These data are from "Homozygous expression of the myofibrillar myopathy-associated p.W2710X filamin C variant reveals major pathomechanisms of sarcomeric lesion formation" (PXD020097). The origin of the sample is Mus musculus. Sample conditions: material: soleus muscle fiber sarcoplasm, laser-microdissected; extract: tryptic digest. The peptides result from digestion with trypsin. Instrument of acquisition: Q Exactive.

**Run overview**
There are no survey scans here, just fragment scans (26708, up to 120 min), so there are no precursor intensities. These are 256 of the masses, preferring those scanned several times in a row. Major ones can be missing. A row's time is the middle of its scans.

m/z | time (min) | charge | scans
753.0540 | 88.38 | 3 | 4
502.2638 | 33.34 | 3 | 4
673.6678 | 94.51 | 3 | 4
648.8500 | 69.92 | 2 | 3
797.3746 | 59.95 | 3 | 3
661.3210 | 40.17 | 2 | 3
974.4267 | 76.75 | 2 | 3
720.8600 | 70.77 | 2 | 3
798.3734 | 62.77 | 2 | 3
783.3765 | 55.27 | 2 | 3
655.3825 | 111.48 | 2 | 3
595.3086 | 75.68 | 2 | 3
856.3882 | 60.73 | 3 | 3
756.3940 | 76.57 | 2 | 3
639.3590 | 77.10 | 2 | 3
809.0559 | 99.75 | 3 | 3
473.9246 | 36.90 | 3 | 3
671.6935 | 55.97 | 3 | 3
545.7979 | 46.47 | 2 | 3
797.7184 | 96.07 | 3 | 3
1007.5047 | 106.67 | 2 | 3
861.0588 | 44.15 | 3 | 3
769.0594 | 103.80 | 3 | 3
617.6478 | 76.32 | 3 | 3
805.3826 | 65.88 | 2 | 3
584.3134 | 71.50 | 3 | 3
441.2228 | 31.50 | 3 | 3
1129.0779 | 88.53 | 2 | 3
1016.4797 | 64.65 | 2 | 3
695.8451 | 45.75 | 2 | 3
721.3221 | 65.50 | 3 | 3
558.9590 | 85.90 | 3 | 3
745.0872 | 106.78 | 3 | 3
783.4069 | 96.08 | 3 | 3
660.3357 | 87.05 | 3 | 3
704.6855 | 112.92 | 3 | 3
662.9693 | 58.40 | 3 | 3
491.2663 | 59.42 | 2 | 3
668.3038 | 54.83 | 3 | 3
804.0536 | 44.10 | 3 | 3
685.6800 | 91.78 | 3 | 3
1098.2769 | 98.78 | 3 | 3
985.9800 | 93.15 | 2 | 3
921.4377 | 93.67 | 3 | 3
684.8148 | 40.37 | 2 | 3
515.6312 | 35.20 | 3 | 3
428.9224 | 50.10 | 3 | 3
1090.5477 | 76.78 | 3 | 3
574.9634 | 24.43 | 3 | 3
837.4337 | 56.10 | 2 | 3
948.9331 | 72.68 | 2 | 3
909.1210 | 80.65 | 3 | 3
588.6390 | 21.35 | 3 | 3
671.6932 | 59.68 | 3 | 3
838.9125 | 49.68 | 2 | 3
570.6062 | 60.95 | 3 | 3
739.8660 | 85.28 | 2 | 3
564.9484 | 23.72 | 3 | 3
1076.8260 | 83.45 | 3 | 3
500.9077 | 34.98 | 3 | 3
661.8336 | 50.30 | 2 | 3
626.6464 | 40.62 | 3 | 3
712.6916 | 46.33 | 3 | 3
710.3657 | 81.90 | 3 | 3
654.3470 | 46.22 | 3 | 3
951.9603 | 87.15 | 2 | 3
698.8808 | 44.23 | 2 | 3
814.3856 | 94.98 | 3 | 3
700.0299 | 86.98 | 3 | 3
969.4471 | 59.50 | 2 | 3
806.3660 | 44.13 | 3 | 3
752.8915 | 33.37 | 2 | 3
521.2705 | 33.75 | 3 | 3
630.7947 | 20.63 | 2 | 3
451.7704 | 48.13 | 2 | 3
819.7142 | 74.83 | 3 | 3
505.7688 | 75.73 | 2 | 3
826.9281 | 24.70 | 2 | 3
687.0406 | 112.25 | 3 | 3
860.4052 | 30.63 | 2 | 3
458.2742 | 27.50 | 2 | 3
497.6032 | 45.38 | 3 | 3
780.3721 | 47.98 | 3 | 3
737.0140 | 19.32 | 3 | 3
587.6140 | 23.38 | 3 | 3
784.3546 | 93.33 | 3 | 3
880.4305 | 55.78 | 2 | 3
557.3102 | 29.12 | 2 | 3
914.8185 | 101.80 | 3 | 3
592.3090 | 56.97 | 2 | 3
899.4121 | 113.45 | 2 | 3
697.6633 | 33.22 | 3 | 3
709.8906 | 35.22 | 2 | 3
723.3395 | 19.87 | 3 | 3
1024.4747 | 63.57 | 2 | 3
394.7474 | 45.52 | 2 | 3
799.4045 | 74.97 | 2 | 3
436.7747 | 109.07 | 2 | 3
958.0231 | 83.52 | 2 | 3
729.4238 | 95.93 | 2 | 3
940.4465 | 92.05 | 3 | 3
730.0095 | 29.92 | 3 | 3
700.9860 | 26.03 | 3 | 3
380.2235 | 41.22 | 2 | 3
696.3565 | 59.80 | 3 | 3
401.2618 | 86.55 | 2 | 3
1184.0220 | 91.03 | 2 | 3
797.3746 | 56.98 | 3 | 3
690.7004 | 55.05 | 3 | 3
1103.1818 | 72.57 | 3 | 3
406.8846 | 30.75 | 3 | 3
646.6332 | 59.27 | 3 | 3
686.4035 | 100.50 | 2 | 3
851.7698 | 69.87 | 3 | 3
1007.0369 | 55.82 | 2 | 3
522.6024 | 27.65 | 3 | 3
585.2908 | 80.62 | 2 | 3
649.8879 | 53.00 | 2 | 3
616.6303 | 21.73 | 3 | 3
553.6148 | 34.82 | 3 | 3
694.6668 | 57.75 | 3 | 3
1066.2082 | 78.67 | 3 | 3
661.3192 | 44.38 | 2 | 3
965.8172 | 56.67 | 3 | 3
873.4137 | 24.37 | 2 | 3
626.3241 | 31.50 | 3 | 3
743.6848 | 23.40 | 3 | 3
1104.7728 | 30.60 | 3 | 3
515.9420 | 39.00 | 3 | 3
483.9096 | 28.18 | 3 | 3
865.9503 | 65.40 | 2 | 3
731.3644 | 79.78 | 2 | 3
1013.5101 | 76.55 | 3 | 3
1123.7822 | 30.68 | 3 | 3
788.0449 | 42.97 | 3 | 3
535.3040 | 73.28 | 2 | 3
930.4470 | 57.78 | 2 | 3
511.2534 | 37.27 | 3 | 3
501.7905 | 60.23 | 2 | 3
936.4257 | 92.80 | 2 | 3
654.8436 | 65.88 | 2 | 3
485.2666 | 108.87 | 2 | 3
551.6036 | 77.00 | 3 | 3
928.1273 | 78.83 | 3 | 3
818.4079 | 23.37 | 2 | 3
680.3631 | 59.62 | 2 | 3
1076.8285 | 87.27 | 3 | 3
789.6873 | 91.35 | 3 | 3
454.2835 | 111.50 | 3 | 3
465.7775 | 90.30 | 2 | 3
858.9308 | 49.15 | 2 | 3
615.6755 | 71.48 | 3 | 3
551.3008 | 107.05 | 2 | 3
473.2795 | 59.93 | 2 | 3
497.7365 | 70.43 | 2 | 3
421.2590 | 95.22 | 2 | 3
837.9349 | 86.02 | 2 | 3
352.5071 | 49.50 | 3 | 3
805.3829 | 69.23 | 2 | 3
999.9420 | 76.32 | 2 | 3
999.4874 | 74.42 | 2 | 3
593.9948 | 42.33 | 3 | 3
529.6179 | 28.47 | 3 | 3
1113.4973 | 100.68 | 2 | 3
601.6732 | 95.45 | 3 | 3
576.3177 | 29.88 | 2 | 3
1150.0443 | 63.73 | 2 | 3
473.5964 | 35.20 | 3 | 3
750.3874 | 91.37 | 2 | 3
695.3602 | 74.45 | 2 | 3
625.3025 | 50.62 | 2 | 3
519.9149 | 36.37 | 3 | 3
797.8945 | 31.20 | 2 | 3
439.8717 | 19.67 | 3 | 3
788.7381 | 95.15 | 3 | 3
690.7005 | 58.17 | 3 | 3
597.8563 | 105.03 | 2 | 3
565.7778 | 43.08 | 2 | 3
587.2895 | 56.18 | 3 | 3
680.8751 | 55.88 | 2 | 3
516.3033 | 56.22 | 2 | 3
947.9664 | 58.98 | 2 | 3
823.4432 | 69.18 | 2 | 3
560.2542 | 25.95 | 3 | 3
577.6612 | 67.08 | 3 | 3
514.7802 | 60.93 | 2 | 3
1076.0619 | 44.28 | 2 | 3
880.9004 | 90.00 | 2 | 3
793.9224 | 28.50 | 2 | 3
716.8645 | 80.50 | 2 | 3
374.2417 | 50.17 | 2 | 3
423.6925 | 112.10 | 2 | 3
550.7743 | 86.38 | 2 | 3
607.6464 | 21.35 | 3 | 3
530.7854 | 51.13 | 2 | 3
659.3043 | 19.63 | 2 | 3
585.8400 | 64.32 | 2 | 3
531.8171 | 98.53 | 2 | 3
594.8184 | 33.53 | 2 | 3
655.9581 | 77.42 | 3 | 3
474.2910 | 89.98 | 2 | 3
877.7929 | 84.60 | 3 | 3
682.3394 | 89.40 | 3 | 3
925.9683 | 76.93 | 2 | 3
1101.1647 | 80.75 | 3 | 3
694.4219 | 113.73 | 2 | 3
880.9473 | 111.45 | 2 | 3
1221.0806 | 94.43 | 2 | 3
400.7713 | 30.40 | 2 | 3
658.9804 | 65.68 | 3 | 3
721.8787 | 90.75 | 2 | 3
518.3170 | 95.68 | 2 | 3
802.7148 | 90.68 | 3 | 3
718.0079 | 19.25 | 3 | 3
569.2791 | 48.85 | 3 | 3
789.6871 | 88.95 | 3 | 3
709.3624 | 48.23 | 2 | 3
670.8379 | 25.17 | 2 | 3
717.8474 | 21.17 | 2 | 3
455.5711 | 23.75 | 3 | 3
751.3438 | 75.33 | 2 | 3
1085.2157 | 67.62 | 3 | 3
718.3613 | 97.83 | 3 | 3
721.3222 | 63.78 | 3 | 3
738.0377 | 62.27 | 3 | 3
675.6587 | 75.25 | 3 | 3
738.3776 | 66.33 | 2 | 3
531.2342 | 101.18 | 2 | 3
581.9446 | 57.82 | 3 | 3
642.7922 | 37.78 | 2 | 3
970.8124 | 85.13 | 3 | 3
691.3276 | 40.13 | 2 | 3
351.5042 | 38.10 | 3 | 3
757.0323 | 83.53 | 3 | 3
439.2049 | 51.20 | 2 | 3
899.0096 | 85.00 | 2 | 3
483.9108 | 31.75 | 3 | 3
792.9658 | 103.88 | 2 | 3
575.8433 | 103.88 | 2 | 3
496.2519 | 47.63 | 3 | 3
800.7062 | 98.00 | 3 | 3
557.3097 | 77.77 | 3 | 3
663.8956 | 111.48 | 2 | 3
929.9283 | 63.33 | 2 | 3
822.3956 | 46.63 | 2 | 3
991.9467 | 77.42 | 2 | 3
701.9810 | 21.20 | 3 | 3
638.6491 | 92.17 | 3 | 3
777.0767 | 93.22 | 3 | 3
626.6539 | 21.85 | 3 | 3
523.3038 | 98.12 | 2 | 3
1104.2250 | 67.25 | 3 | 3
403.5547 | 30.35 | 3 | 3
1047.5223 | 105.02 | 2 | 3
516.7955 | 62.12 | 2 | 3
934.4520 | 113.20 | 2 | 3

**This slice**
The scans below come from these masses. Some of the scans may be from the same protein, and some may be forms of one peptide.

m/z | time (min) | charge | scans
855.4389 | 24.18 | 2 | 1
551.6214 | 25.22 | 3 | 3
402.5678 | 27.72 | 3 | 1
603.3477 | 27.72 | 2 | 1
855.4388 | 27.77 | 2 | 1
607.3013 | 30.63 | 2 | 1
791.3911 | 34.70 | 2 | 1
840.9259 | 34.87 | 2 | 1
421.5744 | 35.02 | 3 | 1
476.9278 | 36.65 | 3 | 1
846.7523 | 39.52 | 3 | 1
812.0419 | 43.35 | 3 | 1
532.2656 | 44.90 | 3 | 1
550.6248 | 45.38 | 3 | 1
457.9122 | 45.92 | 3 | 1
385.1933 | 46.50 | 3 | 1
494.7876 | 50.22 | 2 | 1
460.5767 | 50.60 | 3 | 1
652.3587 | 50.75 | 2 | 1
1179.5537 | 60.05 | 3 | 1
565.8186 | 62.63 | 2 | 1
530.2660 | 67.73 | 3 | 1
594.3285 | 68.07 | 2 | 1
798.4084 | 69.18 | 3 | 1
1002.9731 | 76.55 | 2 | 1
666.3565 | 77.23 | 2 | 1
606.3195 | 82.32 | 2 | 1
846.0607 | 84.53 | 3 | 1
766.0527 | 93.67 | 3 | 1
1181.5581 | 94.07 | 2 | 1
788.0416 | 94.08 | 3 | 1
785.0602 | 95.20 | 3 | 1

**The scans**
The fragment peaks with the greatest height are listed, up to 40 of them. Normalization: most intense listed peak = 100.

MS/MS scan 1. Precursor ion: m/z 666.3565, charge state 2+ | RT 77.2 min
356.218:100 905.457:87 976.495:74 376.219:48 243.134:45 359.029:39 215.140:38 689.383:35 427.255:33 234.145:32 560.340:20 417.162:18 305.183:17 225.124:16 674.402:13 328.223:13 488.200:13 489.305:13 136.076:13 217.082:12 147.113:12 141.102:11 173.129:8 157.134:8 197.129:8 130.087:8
Putative IDs:
- [+27.9949]-TLLASEEAIAASK: high
From: Myomesin-1 (Myom1, Q62234)
Fragment assignments: b3 356.218, y9 905.457, y10 976.495, y4 376.219, b2 243.134, a2 215.140, y7 689.383, b4 427.255, y2 234.145, y6 560.340, internal ASEE 417.162, y3 305.183, b2-H2O 225.124, a3 328.223, y5 489.305, internal SE 217.082, y1 147.113, y1-NH3 130.087

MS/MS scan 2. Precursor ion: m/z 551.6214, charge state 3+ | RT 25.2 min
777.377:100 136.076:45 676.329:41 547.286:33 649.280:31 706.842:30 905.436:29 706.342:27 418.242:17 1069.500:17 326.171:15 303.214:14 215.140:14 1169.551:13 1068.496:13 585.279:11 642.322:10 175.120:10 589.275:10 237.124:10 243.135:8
Putative IDs:
- IKELTYQTEEDRK: very high
From: Myosin-7 (Myh7, Q91Z83)
Fragment assignments: y6 777.377, imm Y 136.076, y5 676.329, y4 547.286, y11^2+i 706.842, y7 905.436, y11^2 706.342, y3 418.242, y8+i 1069.500, y2 303.214, internal LT 215.140, y9 1169.551, y8 1068.496, y9^2 585.279, internal EL 243.135

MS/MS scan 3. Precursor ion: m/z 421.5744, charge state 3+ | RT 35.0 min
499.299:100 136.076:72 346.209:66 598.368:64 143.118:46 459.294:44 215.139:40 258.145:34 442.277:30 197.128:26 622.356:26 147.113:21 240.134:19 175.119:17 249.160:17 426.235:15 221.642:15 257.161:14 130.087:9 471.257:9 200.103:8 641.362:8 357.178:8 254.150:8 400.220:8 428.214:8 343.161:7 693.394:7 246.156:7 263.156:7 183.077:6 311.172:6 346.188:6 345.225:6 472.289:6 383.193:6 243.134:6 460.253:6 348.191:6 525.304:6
Putative IDs:
- [+57.0215]-IKEAAAYIAQK: very low
- IK[+57.0215]EAAAYIAQK: very low
- IKE[+57.0215]AAAYIAQK: very low
From: Myomesin-1 (Myom1, Q62234), if the peptide is right
Fragment assignments under the best match: imm Y 136.076, y3 346.209, a1 143.118, y4 459.294, y2-NH3 258.145, y5 622.356, y1 147.113, y2-H2O 257.161, y1-NH3 130.087, internal AQ 200.103, b6 641.362, internal KEAA 400.220, internal EAAA 343.161, y6 693.394, internal AYI 348.191

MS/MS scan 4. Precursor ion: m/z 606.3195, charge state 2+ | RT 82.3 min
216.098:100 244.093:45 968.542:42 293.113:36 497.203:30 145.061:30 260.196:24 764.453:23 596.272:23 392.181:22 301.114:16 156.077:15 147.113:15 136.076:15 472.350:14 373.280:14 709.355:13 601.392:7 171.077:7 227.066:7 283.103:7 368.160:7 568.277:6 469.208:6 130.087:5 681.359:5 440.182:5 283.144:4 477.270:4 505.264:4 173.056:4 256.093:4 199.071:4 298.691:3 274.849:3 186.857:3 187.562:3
Putative IDs:
- [+57.0215]-DAGFYEVILK: moderate
- D[+57.0215]AGFYEVILK: very low
From: Myomesin-1 (Myom1, Q62234)
Fragment assignments under the best match: a2 216.098, b2 244.093, y8 968.542, internal YE 293.113, internal GFYE 497.203, a1 145.061, y2 260.196, y6 764.453, internal YEV 392.181, b3 301.114, y1 147.113, imm Y 136.076, y4 472.350, y3 373.280, y5 601.392, b3-H2O 283.103, internal GFY 368.160, y1-NH3 130.087, internal FYE 440.182, internal YEVI 505.264, b1 173.056

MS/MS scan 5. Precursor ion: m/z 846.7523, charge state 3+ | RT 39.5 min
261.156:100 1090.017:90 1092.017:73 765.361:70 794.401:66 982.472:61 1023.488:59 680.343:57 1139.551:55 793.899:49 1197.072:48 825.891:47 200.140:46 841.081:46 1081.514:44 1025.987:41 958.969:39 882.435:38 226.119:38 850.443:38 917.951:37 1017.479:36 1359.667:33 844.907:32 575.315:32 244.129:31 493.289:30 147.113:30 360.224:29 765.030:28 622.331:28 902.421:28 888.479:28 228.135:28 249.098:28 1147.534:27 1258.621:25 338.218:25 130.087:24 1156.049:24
Putative IDs:
- KVQHELDEAEERADIAESQVNK: very high
From: Myosin-7 (Myh7, Q91Z83) (or a close relative)
Fragment assignments: y2 261.156, b19^2 1090.017, y19^2 1092.017, b17^2 982.472, y18^2 1023.488, y12^2 680.343, b20^2 1139.551, y21-NH3^2 1197.072, b14^2 825.891, internal VQ-CO 200.140, parent-NH3^3 841.081, b19-NH3^2 1081.514, b18^2 1025.987, y17^2 958.969, b15^2 882.435, b7 850.443, b16^2 917.951, b18-NH3^2 1017.479, y15^2 844.907, y5 575.315, y2-NH3 244.129, b4 493.289, y1 147.113, y3 360.224, b5 622.331, y16^2 902.421, y8 888.479, internal VQ 228.135, y20-NH3^2 1147.534, b3-H2O 338.218, y1-NH3 130.087, y20^2 1156.049

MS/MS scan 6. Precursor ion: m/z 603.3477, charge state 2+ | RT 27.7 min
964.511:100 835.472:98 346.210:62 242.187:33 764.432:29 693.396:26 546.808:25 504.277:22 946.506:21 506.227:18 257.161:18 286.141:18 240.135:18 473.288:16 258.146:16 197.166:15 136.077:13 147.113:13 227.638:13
Putative IDs:
- IKEAAAYIAQK: very high
From: Myomesin-1 (Myom1, Q62234)
Fragment assignments: y9 964.511, y8 835.472, y3 346.210, b2 242.187, y7 764.432, y6 693.396, y10^2 546.808, y9-H2O 946.506, y2-H2O 257.161, y2-NH3 258.146, imm Y 136.077, y1 147.113

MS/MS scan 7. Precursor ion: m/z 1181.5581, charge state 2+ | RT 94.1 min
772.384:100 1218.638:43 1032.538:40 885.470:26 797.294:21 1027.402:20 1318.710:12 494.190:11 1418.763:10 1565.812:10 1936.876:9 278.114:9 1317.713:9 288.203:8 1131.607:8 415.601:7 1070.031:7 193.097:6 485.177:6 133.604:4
Putative IDs:
- [+57.0215]-YGSETSDFTVSVFIPEEELR: moderate
From: Myomesin-1 (Myom1, Q62234), if the peptide is right
Fragment assignments: y6 772.384, y10 1218.638, y8 1032.538, y7 885.470, b7 797.294, b9-H2O 1027.402, y11+i 1318.710, b4 494.190, y12 1418.763, y13 1565.812, b2 278.114, y11 1317.713, y2 288.203, y9 1131.607, a1 193.097

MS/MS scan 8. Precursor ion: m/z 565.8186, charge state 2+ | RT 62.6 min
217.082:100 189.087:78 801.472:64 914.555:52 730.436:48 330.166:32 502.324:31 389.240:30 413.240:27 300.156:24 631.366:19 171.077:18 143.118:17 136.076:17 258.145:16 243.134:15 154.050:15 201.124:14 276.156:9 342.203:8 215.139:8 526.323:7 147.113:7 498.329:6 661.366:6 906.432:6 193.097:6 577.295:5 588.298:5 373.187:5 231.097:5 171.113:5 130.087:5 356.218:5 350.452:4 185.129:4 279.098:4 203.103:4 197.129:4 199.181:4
Putative IDs:
- SELAVEILEK: very high
From: Myomesin-1 (Myom1, Q62234)
Fragment assignments: b2 217.082, a2 189.087, y7 801.472, y8 914.555, y6 730.436, b3 330.166, y4 502.324, y3 389.240, internal ELAV 413.240, internal AVE 300.156, y5 631.366, internal AV-CO 143.118, y2-H2O 258.145, internal EL 243.134, y2 276.156, internal VEI 342.203, internal EL-CO 215.139, y1 147.113, internal AV 171.113, y1-NH3 130.087, internal EIL 356.218, internal LA 185.129

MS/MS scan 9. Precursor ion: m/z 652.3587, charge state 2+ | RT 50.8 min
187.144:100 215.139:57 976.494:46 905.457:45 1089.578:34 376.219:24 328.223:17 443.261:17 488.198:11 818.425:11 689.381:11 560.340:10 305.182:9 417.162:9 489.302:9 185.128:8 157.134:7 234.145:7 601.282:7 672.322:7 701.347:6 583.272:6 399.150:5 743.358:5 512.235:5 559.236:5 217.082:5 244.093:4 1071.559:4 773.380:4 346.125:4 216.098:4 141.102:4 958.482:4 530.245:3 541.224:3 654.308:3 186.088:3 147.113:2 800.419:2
Against scan 1, the neutral mass is about 28.00 Da lighter. Recurring here: that scan's y2, y3, y4, y5, y6, y7, y9 and y10. Moved by the same mass: that scan's b2 to 215.139, b3 to 328.223.
Putative IDs:
- TLLASEEAIAASK: very high
From: Myomesin-1 (Myom1, Q62234)
Fragment assignments: a2 187.144, b2 215.139, y10 976.494, y9 905.457, y11 1089.578, y4 376.219, b3 328.223, y8 818.425, y7 689.381, y6 560.340, y3 305.182, internal ASEE 417.162, y5 489.302, internal LA 185.128, internal LA-CO 157.134, y2 234.145, internal SE 217.082, y11-H2O 1071.559, internal SEE 346.125, y10-H2O 958.482, y1 147.113, y8-H2O 800.419

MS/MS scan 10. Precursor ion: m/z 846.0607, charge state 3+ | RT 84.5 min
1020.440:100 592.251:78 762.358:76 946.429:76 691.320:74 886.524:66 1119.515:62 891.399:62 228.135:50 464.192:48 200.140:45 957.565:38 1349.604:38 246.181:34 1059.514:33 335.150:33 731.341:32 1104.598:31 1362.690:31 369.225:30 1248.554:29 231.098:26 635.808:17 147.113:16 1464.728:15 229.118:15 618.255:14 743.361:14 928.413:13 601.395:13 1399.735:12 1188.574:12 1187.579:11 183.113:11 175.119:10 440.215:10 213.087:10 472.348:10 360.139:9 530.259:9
Putative IDs:
- [+57.0215]-KMDADLSQLQTEVEEAVQEC[+57.0215]R: low
- K[+57.0215]MDADLSQLQTEVEEAVQEC[+57.0215]R: very low
From: Myosin-7 (Myh7, Q91Z83), if the peptide is right
Fragment assignments under the best match: y8 1020.440, y4 592.251, y6 762.358, b8 946.429, y5 691.320, y9 1119.515, y7 891.399, internal VQ 228.135, y3 464.192, internal VQ-CO 200.140, y11 1349.604, b9 1059.514, y2 335.150, b6 731.341, y10 1248.554, internal TE 231.098, b11-H2O^2 635.808, internal DL 229.118, b5 618.255, b8-H2O 928.413, b10+i 1188.574, b10 1187.579, y1 175.119, internal TE-H2O 213.087, b9^2 530.259

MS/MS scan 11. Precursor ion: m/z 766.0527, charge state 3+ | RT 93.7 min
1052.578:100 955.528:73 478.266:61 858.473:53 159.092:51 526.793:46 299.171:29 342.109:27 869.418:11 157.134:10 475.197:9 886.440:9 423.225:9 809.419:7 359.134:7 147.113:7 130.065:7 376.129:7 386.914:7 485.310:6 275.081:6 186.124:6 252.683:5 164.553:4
Putative IDs:
- ALNLTC[+57.0215]NVWGDPPPEVSWLK: high
From: Myomesin-1 (Myom1, Q62234)
Fragment assignments: y9 1052.578, y8 955.528, y8^2 478.266, y7 858.473, imm W 159.092, y9^2 526.793, b3 299.171, b8-NH3 869.418, a2 157.134, internal TC[+57.0215]NV 475.197, b8 886.440, internal PPEV 423.225, internal WGD 359.134, y1 147.113, internal TC[+57.0215]N 376.129, internal C[+57.0215]N 275.081

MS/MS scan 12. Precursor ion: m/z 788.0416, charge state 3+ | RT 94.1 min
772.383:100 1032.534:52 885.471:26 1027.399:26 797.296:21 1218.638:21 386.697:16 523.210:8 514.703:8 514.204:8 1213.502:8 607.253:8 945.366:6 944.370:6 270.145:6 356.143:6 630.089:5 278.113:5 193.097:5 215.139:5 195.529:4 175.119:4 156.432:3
Putative IDs:
- [+57.0215]-YGSETSDFTVSVFIPEEELR: very low
From: Myomesin-1 (Myom1, Q62234), if the peptide is right
Fragment assignments: y6 772.383, y8 1032.534, y7 885.471, b9-H2O 1027.399, b7 797.296, y10 1218.638, y6^2 386.697, b11-H2O 1213.502, b8+i 945.366, b8 944.370, internal PEE 356.143, b2 278.113, a1 193.097, y1 175.119

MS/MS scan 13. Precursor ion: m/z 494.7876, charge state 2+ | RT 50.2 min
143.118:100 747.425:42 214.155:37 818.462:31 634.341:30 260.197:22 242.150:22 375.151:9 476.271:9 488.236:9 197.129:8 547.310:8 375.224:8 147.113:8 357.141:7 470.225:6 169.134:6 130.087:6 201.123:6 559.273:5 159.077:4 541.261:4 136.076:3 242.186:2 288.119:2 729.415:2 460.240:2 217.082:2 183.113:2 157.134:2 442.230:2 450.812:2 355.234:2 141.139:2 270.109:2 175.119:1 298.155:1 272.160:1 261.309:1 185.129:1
Putative IDs:
- [+57.0215]-IALSATDLK: high
From: Myomesin-1 (Myom1, Q62234)
Fragment assignments: a1 143.118, y7 747.425, a2 214.155, y8 818.462, y6 634.341, y2 260.197, b2 242.150, internal SATD 375.151, y4 476.271, y5 547.310, y3 375.224, y1 147.113, y1-NH3 130.087, internal LS 201.123, internal SA 159.077, y2-H2O 242.186, internal ATD 288.119, y7-H2O 729.415, internal TD 217.082, internal LS-H2O 183.113, internal AL-CO 157.134, b3 355.234, internal ATD-H2O 270.109, internal ALS 272.160, internal AL 185.129

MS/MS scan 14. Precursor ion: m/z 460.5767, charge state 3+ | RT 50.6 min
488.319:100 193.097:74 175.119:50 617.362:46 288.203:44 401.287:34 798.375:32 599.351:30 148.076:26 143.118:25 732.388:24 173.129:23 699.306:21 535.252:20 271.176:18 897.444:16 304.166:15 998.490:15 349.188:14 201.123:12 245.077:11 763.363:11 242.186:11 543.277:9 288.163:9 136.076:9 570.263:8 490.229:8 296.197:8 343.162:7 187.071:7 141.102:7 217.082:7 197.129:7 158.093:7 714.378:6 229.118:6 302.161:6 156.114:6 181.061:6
Putative IDs:
- [+57.0215]-YKGELDESLLR: moderate
From: Myomesin-1 (Myom1, Q62234), if the peptide is right
Fragment assignments: y4 488.319, a1 193.097, y1 175.119, y5 617.362, y2 288.203, y3 401.287, y5-H2O 599.351, y6 732.388, internal SL-CO 173.129, b4 535.252, y2-NH3 271.176, b2 349.188, internal SL 201.123, internal DE 245.077, b6 763.363, imm Y 136.076, internal GE 187.071, internal ES 217.082, y1-NH3 158.093, y6-H2O 714.378, internal LD 229.118

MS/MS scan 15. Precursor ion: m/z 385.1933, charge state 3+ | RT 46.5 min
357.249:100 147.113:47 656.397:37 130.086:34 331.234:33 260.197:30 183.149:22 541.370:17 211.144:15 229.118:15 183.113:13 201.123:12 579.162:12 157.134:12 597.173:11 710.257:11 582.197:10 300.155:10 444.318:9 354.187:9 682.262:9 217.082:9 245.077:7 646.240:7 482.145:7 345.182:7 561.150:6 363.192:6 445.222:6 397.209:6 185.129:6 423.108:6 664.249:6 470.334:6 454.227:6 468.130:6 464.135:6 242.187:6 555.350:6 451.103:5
Putative IDs:
- LDEAEQLALK plus an aluminium ion in place of three protons (+23.958 Da), site not determined: low
- LDEAEQIALK plus an aluminium ion in place of three protons (+23.958 Da), site not determined: low
From: Myosin-7 (Myh7, Q91Z83) (or a close relative)
Fragment assignments under the best match: y1 147.113, y1-NH3 130.086, y3 331.234, y2 260.197, b2 229.118, a2 201.123, b6 710.257, b5 582.197, y4 444.318, a6 682.262, internal E[+23.9581]AEQ 482.145, y8-H2O^2 454.227, y2-H2O 242.187, y5-NH3 555.350

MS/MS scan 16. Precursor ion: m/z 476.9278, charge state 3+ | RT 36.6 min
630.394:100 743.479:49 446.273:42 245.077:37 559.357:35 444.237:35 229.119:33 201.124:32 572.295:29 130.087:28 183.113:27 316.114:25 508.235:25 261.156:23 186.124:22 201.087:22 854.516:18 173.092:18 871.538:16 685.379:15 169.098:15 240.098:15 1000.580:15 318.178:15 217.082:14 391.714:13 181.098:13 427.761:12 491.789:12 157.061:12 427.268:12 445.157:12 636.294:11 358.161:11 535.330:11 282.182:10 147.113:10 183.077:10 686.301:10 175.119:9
Putative IDs:
- LDEAEQLALK[+57.0215]GGK: very low
- LDEAEQIALK[+57.0215]GGK: very low
From: Myosin-7 (Myh7, Q91Z83) (or a close relative), if the peptide is right
Fragment assignments under the best match: y6 630.394, y7 743.479, y4 446.273, internal DE 245.077, y5 559.357, b2 229.119, a2 201.124, y1-NH3 130.087, internal DEA 316.114, y3 261.156, y2-H2O 186.124, internal EA 201.087, y8-NH3 854.516, internal EA-CO 173.092, y8 871.538, y9 1000.580, internal DE-CO 217.082, y8-NH3^2 427.761, y9-H2O^2 491.789, internal ALK[+57.0215]G 427.268, internal DEAE 445.157, b3 358.161, y1 147.113, internal EA-H2O 183.077, b6 686.301

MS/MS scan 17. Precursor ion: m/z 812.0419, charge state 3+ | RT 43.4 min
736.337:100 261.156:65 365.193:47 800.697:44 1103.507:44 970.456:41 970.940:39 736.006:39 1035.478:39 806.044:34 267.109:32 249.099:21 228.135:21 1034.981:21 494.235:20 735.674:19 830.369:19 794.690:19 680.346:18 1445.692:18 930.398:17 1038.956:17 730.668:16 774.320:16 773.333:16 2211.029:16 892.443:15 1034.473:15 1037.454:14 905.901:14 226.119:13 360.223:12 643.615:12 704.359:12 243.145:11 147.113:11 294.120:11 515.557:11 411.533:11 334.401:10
Against scan 5, this peptide measures about 104.13 Da lighter. The peaks in common include scan 5's y1, y2, y3 and y12^2. Moved by the same mass, divided by the ion's charge: that scan's b15^2 to 830.369 (b14^2 here), b17^2 to 930.398 (b16^2 here).
Putative IDs:
- VQHELDEAEERADIAESQVNK with an aluminium ion in place of three protons (+23.958 Da); the site is not settled: high
From: Myosin-7 (Myh7, Q91Z83) (or a close relative)
Fragment assignments: y2 261.156, b3 365.193, y17^2 970.940, y18^2 1035.478, parent-H2O^3 806.044, b2 228.135, b4 494.235, b14^2 830.369, y12^2 680.346, b16^2 930.398, y3 360.223, y6 704.359, y2-H2O 243.145, y1 147.113

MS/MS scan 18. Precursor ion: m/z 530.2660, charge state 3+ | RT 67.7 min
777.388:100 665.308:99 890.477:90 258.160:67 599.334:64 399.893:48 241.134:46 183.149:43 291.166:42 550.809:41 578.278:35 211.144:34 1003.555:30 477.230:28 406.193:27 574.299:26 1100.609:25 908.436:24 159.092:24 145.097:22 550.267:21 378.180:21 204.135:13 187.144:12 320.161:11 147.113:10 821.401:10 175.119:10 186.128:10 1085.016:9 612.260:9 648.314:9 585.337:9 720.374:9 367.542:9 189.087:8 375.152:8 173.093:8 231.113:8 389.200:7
Putative IDs:
- TAFFTISGVSTADSGK: very high
From: Myomesin-1 (Myom1, Q62234)
Fragment assignments: y7 665.308, y3 291.166, y6 578.278, y5 477.230, y4 406.193, y10 908.436, a2 145.097, b5-H2O 550.267, y2 204.135, b3 320.161, y1 147.113, y9 821.401, internal STAD 375.152, b2 173.093

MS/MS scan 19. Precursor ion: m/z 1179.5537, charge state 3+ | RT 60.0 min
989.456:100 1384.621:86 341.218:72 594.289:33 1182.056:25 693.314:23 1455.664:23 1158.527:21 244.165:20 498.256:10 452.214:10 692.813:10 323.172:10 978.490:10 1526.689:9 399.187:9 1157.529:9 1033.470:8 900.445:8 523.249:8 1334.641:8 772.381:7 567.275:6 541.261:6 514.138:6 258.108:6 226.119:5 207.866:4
Putative IDs:
- EVSTVSESVQEPLSSPPQEAAPEEEQSQSEPPK: high
From: Myomesin-1 (Myom1, Q62234)
Fragment assignments: y18^2 989.456, y12 1384.621, y3 341.218, internal PPQEAA 594.289, y13 1455.664, y10 1158.527, y2 244.165, b5-H2O 498.256, internal PPQE 452.214, y12^2 692.813, internal PPQ 323.172, y14 1526.689, b4-H2O 399.187, b11-H2O 1157.529, y8 900.445, internal PPQEA 523.249, y7 772.381, internal QE 258.108, internal PQ 226.119

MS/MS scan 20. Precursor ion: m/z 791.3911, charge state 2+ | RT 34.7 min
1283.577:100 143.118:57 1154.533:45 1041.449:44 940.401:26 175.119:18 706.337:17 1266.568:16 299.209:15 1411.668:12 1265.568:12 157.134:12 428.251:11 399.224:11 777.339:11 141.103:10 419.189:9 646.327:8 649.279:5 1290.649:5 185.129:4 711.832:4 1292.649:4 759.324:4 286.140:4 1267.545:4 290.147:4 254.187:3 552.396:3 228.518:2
Putative IDs:
- [+57.0215]-IKELTYQTEEDR: high
From: Myosin-7 (Myh7, Q91Z83)
Fragment assignments: y10 1283.577, a1 143.118, y9 1154.533, y8 1041.449, y7 940.401, y1 175.119, y11^2 706.337, y10-H2O+i 1266.568, b2 299.209, y11 1411.668, y10-H2O 1265.568, b3 428.251, y6 777.339, y3 419.189, y5 649.279, b10 1292.649, y6-H2O 759.324, y2 290.147

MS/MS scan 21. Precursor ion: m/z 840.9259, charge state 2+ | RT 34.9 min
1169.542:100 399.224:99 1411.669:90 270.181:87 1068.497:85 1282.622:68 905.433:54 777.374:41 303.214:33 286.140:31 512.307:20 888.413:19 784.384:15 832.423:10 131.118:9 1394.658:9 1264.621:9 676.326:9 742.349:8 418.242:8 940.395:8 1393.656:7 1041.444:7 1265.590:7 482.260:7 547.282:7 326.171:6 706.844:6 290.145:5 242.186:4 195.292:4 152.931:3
Relative to scan 2, this peptide measures about 27.99 Da heavier. Recurring here: that scan's y2, y3, y4, y5, y6, y7, y8 and y9.
Putative IDs:
- IK[+27.9949]ELTYQTEEDRK: high
From: Myosin-7 (Myh7, Q91Z83)
Fragment assignments: y9 1169.542, b3 399.224, y11 1411.669, b2 270.181, y8 1068.497, y10 1282.622, y7 905.433, y6 777.374, y2 303.214, internal K[+27.9949]E 286.140, b4 512.307, y7-NH3 888.413, y12^2 784.384, y11-H2O+i 1394.658, y10-H2O 1264.621, y5 676.326, y3 418.242, y11-H2O 1393.656, y10-NH3 1265.590, y4 547.282, a2 242.186

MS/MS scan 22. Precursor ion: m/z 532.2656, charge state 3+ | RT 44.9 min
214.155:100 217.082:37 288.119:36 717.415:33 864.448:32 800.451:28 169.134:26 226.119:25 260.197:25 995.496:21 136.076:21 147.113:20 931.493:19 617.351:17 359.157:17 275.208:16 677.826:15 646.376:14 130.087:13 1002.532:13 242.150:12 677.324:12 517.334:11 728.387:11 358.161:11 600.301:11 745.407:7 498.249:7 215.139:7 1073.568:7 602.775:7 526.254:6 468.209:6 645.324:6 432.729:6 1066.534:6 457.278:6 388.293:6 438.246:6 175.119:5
Putative IDs:
- [+57.0215]-AITDAAMM[+15.9949]AEELKK: moderate
From: Myosin-7 (Myh7, Q91Z83) (or a close relative), if the peptide is right
Fragment assignments: a2 214.155, internal TD 217.082, internal TDA 288.119, y6 717.415, y7 864.448, y7-CH4SO 800.451, y8 995.496, y1 147.113, y8-CH4SO 931.493, internal TDAA 359.157, y2 275.208, y12^2+i 677.826, y5 646.376, y1-NH3 130.087, y9-CH4SO 1002.532, b2 242.150, y12^2 677.324, y4 517.334, b6 600.301, y8^2 498.249, internal IT 215.139, y10-CH4SO 1073.568, y12-CH4SO^2 645.324, y7^2 432.729, y9 1066.534, y3 388.293

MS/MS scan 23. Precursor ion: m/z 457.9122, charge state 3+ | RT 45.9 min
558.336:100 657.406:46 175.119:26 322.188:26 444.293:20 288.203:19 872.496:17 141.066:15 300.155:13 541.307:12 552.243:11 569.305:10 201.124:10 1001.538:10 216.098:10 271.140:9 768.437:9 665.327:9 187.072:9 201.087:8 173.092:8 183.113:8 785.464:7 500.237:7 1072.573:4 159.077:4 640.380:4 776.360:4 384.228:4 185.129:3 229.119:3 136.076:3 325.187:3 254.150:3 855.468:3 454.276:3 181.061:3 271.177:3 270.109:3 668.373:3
Putative IDs:
- ADIAESQVNK[+27.9949]LR: high
From: Myosin-7 (Myh7, Q91Z83) (or a close relative)
Fragment assignments: y4 558.336, y5 657.406, y1 175.119, y3 444.293, y2 288.203, y7 872.496, b3 300.155, y4-NH3 541.307, internal DI-CO 201.124, y8 1001.538, internal SQ 216.098, internal NK[+27.9949] 271.140, y6-NH3 768.437, b2 187.072, internal AE 201.087, internal AE-CO 173.092, y6 785.464, b5 500.237, y9 1072.573, a2 159.077, y5-NH3 640.380, internal IA 185.129, internal DI 229.119, y7-NH3 855.468, y2-NH3 271.177

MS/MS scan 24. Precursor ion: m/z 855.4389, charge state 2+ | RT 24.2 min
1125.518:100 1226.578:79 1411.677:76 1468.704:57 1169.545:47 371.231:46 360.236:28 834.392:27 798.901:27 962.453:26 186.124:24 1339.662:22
Putative IDs:
- IKELTYQTEEDRK[+57.0215]: low
- IKELTYQTE[+57.0215]EDRK: very low
- IKELTYQTEE[+57.0215]DRK: very low
- IKELTYQTEED[+57.0215]RK: very low
From: Myosin-7 (Myh7, Q91Z83), if the peptide is right
Fragment assignments under the best match: y8 1125.518, y9 1226.578, y11 1468.704, b3 371.231, y2 360.236, y6 834.392, y12^2 798.901, y7 962.453, y1-H2O 186.124, y10 1339.662

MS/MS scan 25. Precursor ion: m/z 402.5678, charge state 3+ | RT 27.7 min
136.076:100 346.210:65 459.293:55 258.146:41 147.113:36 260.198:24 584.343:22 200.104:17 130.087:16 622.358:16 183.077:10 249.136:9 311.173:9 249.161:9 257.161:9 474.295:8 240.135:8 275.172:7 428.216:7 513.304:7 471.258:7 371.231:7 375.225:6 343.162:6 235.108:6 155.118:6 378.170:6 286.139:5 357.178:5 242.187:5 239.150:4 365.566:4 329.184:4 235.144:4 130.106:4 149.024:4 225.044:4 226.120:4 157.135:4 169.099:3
The same neutral mass as scan 6, at another charge and at about the same time. The peaks in common include that scan's b2, y1 and y3.
Putative IDs:
- IKEAAAYIAQK: very high
From: Myomesin-1 (Myom1, Q62234)
Fragment assignments: imm Y 136.076, y3 346.210, y4 459.293, y2-NH3 258.146, y1 147.113, b6 584.343, internal AQ 200.104, y1-NH3 130.087, y5 622.358, y2-H2O 257.161, y2 275.172, b5 513.304, b3 371.231, internal EAAA 343.162, internal AY 235.108, b2 242.187, y3-NH3 329.184

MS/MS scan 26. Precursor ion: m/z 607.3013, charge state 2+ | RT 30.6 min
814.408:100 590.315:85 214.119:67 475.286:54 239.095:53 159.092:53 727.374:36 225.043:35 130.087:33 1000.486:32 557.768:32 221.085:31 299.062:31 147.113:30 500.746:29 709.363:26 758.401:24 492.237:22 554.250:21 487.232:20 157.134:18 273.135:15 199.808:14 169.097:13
Putative IDs:
- VNWSHN[+0.9840]GTGIK: very high
From: Myomesin-1 (Myom1, Q62234)
Fragment assignments: y8 814.408, y6 590.315, b2 214.119, y5 475.286, imm W 159.092, y7 727.374, y1-NH3 130.087, y9 1000.486, y10^2 557.768, y1 147.113, y9^2 500.746, y7-H2O 709.363, y9-NH3^2 492.237, b4 487.232

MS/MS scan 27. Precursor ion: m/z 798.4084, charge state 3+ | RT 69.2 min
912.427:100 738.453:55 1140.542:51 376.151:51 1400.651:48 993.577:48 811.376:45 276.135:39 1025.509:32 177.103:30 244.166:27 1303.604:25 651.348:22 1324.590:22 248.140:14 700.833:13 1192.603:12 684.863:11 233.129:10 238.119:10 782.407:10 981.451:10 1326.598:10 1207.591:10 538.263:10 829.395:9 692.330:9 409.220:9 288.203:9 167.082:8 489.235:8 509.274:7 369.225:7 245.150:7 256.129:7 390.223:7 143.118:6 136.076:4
Putative IDs:
- KKDPVAVPSAPYDITC[+57.0215]LESFR: very high
From: Myomesin-1 (Myom1, Q62234)
Fragment assignments: y7 912.427, b7 738.453, y9 1140.542, internal PYD 376.151, y11 1400.651, b10 993.577, y6 811.376, y8 1025.509, y10 1303.604, y5 651.348, y11^2 700.833, b13^2 684.863, internal PSA-H2O 238.119, y4 538.263, y3 409.220, internal PYDI 489.235, internal PSA 256.129, imm Y 136.076

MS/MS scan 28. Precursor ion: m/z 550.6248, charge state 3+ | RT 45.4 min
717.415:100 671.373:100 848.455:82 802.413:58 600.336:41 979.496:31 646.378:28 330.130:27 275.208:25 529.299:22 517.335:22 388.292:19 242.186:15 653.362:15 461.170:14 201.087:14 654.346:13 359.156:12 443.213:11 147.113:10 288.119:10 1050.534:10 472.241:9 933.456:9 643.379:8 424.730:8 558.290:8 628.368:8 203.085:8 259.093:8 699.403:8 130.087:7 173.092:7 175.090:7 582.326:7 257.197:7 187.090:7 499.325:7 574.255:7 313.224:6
Putative IDs:
- KAITDAAMMAEELKK: very high
From: Myosin-7 (Myh7, Q91Z83) (or a close relative)
Fragment assignments: y6 717.415, b7 671.373, y7 848.455, b8 802.413, b6 600.336, y8 979.496, y5 646.378, internal AEE 330.130, y2 275.208, b5 529.299, y4 517.335, y3 388.292, internal LK 242.186, b7-H2O 653.362, internal MAEE 461.170, internal AE 201.087, b7-NH3 654.346, internal TDAA 359.156, internal AEEL 443.213, y1 147.113, internal TDA 288.119, y9 1050.534, b9 933.456, a7 643.379, y7^2 424.730, y5-H2O 628.368, internal AM 203.085, internal EE 259.093, y6-H2O 699.403, y1-NH3 130.087, internal AE-CO 173.092, internal AM-CO 175.090, b6-H2O 582.326, y2-H2O 257.197, y4-H2O 499.325, b3 313.224

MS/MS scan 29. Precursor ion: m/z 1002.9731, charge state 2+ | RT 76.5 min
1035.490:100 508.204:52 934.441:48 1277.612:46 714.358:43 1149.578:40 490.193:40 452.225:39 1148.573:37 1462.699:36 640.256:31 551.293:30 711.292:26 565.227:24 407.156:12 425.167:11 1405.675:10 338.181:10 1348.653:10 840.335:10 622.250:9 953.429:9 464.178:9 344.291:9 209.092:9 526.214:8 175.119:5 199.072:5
Putative IDs:
- QPDTTGGAEITGYYVNYR: very high
From: Myomesin-1 (Myom1, Q62234)
Fragment assignments: y8 1035.490, y7 934.441, y10 1277.612, y5 714.358, y9+i 1149.578, y3 452.225, y9 1148.573, y13 1462.699, b7-NH3 640.256, y4 551.293, b8-NH3 711.292, b4-NH3 425.167, y12 1405.675, y2 338.181, y11 1348.653, b9-NH3 840.335, b10-NH3 953.429, b2-NH3 209.092, b5-NH3 526.214, y1 175.119

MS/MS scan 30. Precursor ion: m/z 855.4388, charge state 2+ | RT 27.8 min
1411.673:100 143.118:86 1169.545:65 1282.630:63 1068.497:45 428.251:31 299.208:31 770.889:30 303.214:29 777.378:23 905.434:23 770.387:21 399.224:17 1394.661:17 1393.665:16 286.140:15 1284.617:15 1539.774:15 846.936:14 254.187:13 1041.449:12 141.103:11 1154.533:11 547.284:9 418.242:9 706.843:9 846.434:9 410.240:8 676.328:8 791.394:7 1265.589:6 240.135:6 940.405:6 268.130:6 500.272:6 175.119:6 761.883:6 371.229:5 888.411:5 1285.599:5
Relative to scan 2, this peptide measures about 57.02 Da heavier. The peaks in common include that scan's y2, y3, y4, y5, y6, y7, y8 and y9.
Putative IDs:
- [+57.0215]-IKELTYQTEEDRK: high
From: Myosin-7 (Myh7, Q91Z83)
Fragment assignments: y11 1411.673, a1 143.118, y9 1169.545, y10 1282.630, y8 1068.497, b3 428.251, b2 299.208, y12^2+i 770.889, y2 303.214, y6 777.378, y7 905.434, y12^2 770.387, y11-H2O+i 1394.661, y11-H2O 1393.665, y12 1539.774, parent-H2O^2+i 846.936, y4 547.284, y3 418.242, parent-H2O^2 846.434, b3-H2O 410.240, y5 676.328, internal KEL 371.229, y7-NH3 888.411

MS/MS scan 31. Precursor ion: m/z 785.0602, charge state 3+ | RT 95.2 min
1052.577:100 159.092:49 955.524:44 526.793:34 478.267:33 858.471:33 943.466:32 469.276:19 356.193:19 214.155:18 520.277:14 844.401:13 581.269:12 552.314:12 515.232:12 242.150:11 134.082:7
Putative IDs:
- [+57.0215]-ALNLTC[+57.0215]NVWGDPPPEVSWLK: low
From: Myomesin-1 (Myom1, Q62234), if the peptide is right
Fragment assignments: y9 1052.577, imm W 159.092, y8 955.524, y9^2 526.793, y8^2 478.267, y7 858.471, b8 943.466, b4 469.276, b3 356.193, a2 214.155, internal PPPEV 520.277, b7 844.401, b5-H2O 552.314, b2 242.150

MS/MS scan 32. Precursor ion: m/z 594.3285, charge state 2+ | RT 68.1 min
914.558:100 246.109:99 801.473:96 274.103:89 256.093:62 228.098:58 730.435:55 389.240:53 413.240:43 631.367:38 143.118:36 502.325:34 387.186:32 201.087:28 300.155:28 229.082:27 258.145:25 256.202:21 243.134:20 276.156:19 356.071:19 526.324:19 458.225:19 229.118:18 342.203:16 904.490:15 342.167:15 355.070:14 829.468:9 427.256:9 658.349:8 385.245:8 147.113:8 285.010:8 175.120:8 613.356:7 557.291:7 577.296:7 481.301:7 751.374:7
Relative to scan 8, the neutral mass is about 57.02 Da heavier. Shared peaks include that scan's y1, y2, y3, y4, y5, y6, y7 and y8. Moved by the same mass: that scan's b2 to 274.103, b3 to 387.186.
Putative IDs:
- [+57.0215]-SELAVEILEK: moderate
From: Myomesin-1 (Myom1, Q62234), if the peptide is right
Fragment assignments: y8 914.558, a2 246.109, y7 801.473, b2 274.103, b2-H2O 256.093, y6 730.435, y3 389.240, internal ELAV 413.240, y5 631.367, y4 502.325, b3 387.186, internal AVE 300.155, y2-H2O 258.145, internal EL 243.134, y2 276.156, b4 458.225, internal VE 229.118, internal VEI 342.203, y1 147.113, y5-H2O 613.356, b5 557.291

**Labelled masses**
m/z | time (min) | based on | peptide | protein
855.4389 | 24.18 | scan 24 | IKELTYQTEEDRK[+57.0215] (only a guess) | Myh7, if the peptide is right
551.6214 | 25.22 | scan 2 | IKELTYQTEEDRK | Myh7
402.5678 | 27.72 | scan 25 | IKEAAAYIAQK | Myom1
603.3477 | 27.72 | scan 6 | IKEAAAYIAQK | Myom1
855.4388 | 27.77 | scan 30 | [+57.0215]-IKELTYQTEEDRK | Myh7
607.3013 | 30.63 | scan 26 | VNWSHN[+0.9840]GTGIK | Myom1
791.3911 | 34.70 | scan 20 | [+57.0215]-IKELTYQTEEDR | Myh7
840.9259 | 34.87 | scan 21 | IK[+27.9949]ELTYQTEEDRK | Myh7
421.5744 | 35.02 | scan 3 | [+57.0215]-IKEAAAYIAQK (only a guess) | Myom1, if the peptide is right
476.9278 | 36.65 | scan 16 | LDEAEQLALK[+57.0215]GGK (only a guess) | Myh7 (or a close relative), if the peptide is right
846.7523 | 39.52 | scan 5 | KVQHELDEAEERADIAESQVNK | Myh7 (or a close relative)
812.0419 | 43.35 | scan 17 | VQHELDEAEERADIAESQVNK with an aluminium ion in place of three protons (+23.958 Da) (unlocalised) | Myh7 (or a close relative)
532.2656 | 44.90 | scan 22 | [+57.0215]-AITDAAMM[+15.9949]AEELKK (uncertain) | Myh7 (or a close relative), if the peptide is right
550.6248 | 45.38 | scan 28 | KAITDAAMMAEELKK | Myh7 (or a close relative)
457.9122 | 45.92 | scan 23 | ADIAESQVNK[+27.9949]LR | Myh7 (or a close relative)
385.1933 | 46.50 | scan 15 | LDEAEQLALK with an aluminium ion in place of three protons (+23.958 Da); the site is not settled (I or L uncertain) | Myh7 (or a close relative)
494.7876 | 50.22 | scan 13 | [+57.0215]-IALSATDLK | Myom1
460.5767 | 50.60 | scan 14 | [+57.0215]-YKGELDESLLR (uncertain) | Myom1, if the peptide is right
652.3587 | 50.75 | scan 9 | TLLASEEAIAASK | Myom1
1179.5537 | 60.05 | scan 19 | EVSTVSESVQEPLSSPPQEAAPEEEQSQSEPPK | Myom1
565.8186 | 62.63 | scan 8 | SELAVEILEK | Myom1
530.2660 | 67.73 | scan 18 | TAFFTISGVSTADSGK | Myom1
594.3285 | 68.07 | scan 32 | [+57.0215]-SELAVEILEK (uncertain) | Myom1, if the peptide is right
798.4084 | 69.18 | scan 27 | KKDPVAVPSAPYDITC[+57.0215]LESFR | Myom1
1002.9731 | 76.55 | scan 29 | QPDTTGGAEITGYYVNYR | Myom1
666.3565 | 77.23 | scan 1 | [+27.9949]-TLLASEEAIAASK | Myom1
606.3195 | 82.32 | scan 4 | [+57.0215]-DAGFYEVILK (site uncertain) | Myom1
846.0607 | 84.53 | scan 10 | [+57.0215]-KMDADLSQLQTEVEEAVQEC[+57.0215]R (uncertain) | Myh7, if the peptide is right
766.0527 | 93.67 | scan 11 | ALNLTC[+57.0215]NVWGDPPPEVSWLK | Myom1
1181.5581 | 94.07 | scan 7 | [+57.0215]-YGSETSDFTVSVFIPEEELR (uncertain) | Myom1, if the peptide is right
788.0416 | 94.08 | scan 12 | [+57.0215]-YGSETSDFTVSVFIPEEELR (only a guess) | Myom1, if the peptide is right
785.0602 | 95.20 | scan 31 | [+57.0215]-ALNLTC[+57.0215]NVWGDPPPEVSWLK (only a guess) | Myom1, if the peptide is right

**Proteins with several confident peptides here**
- Scans 1, 4, 6, 8, 9, 11, 13, 18, 19, 25, 26, 27 and 29: 11 peptides of Myomesin-1 (Myom1, Q62234). These scans cover residues 170-193, 875-907, 909-929, 938-955, 1230-1239, 1404-1413, 1441-1449, 1472-1482, 1571-1590 and 1610-1625 of its 1667 residues. Scans 3, 7, 12, 14, 31 and 32 may belong here too.
- Scans 2, 5, 15, 17, 20, 21, 23, 28 and 30: 7 peptides of Myosin-7 (Myh7, Q91Z83). These scans cover residues 1757-1771, 1797-1806, 1847-1859 and 1898-1921 of its 1935 residues. 5 of the peptides could also come from a close relative. Scans 10, 16, 22 and 24 may belong here too.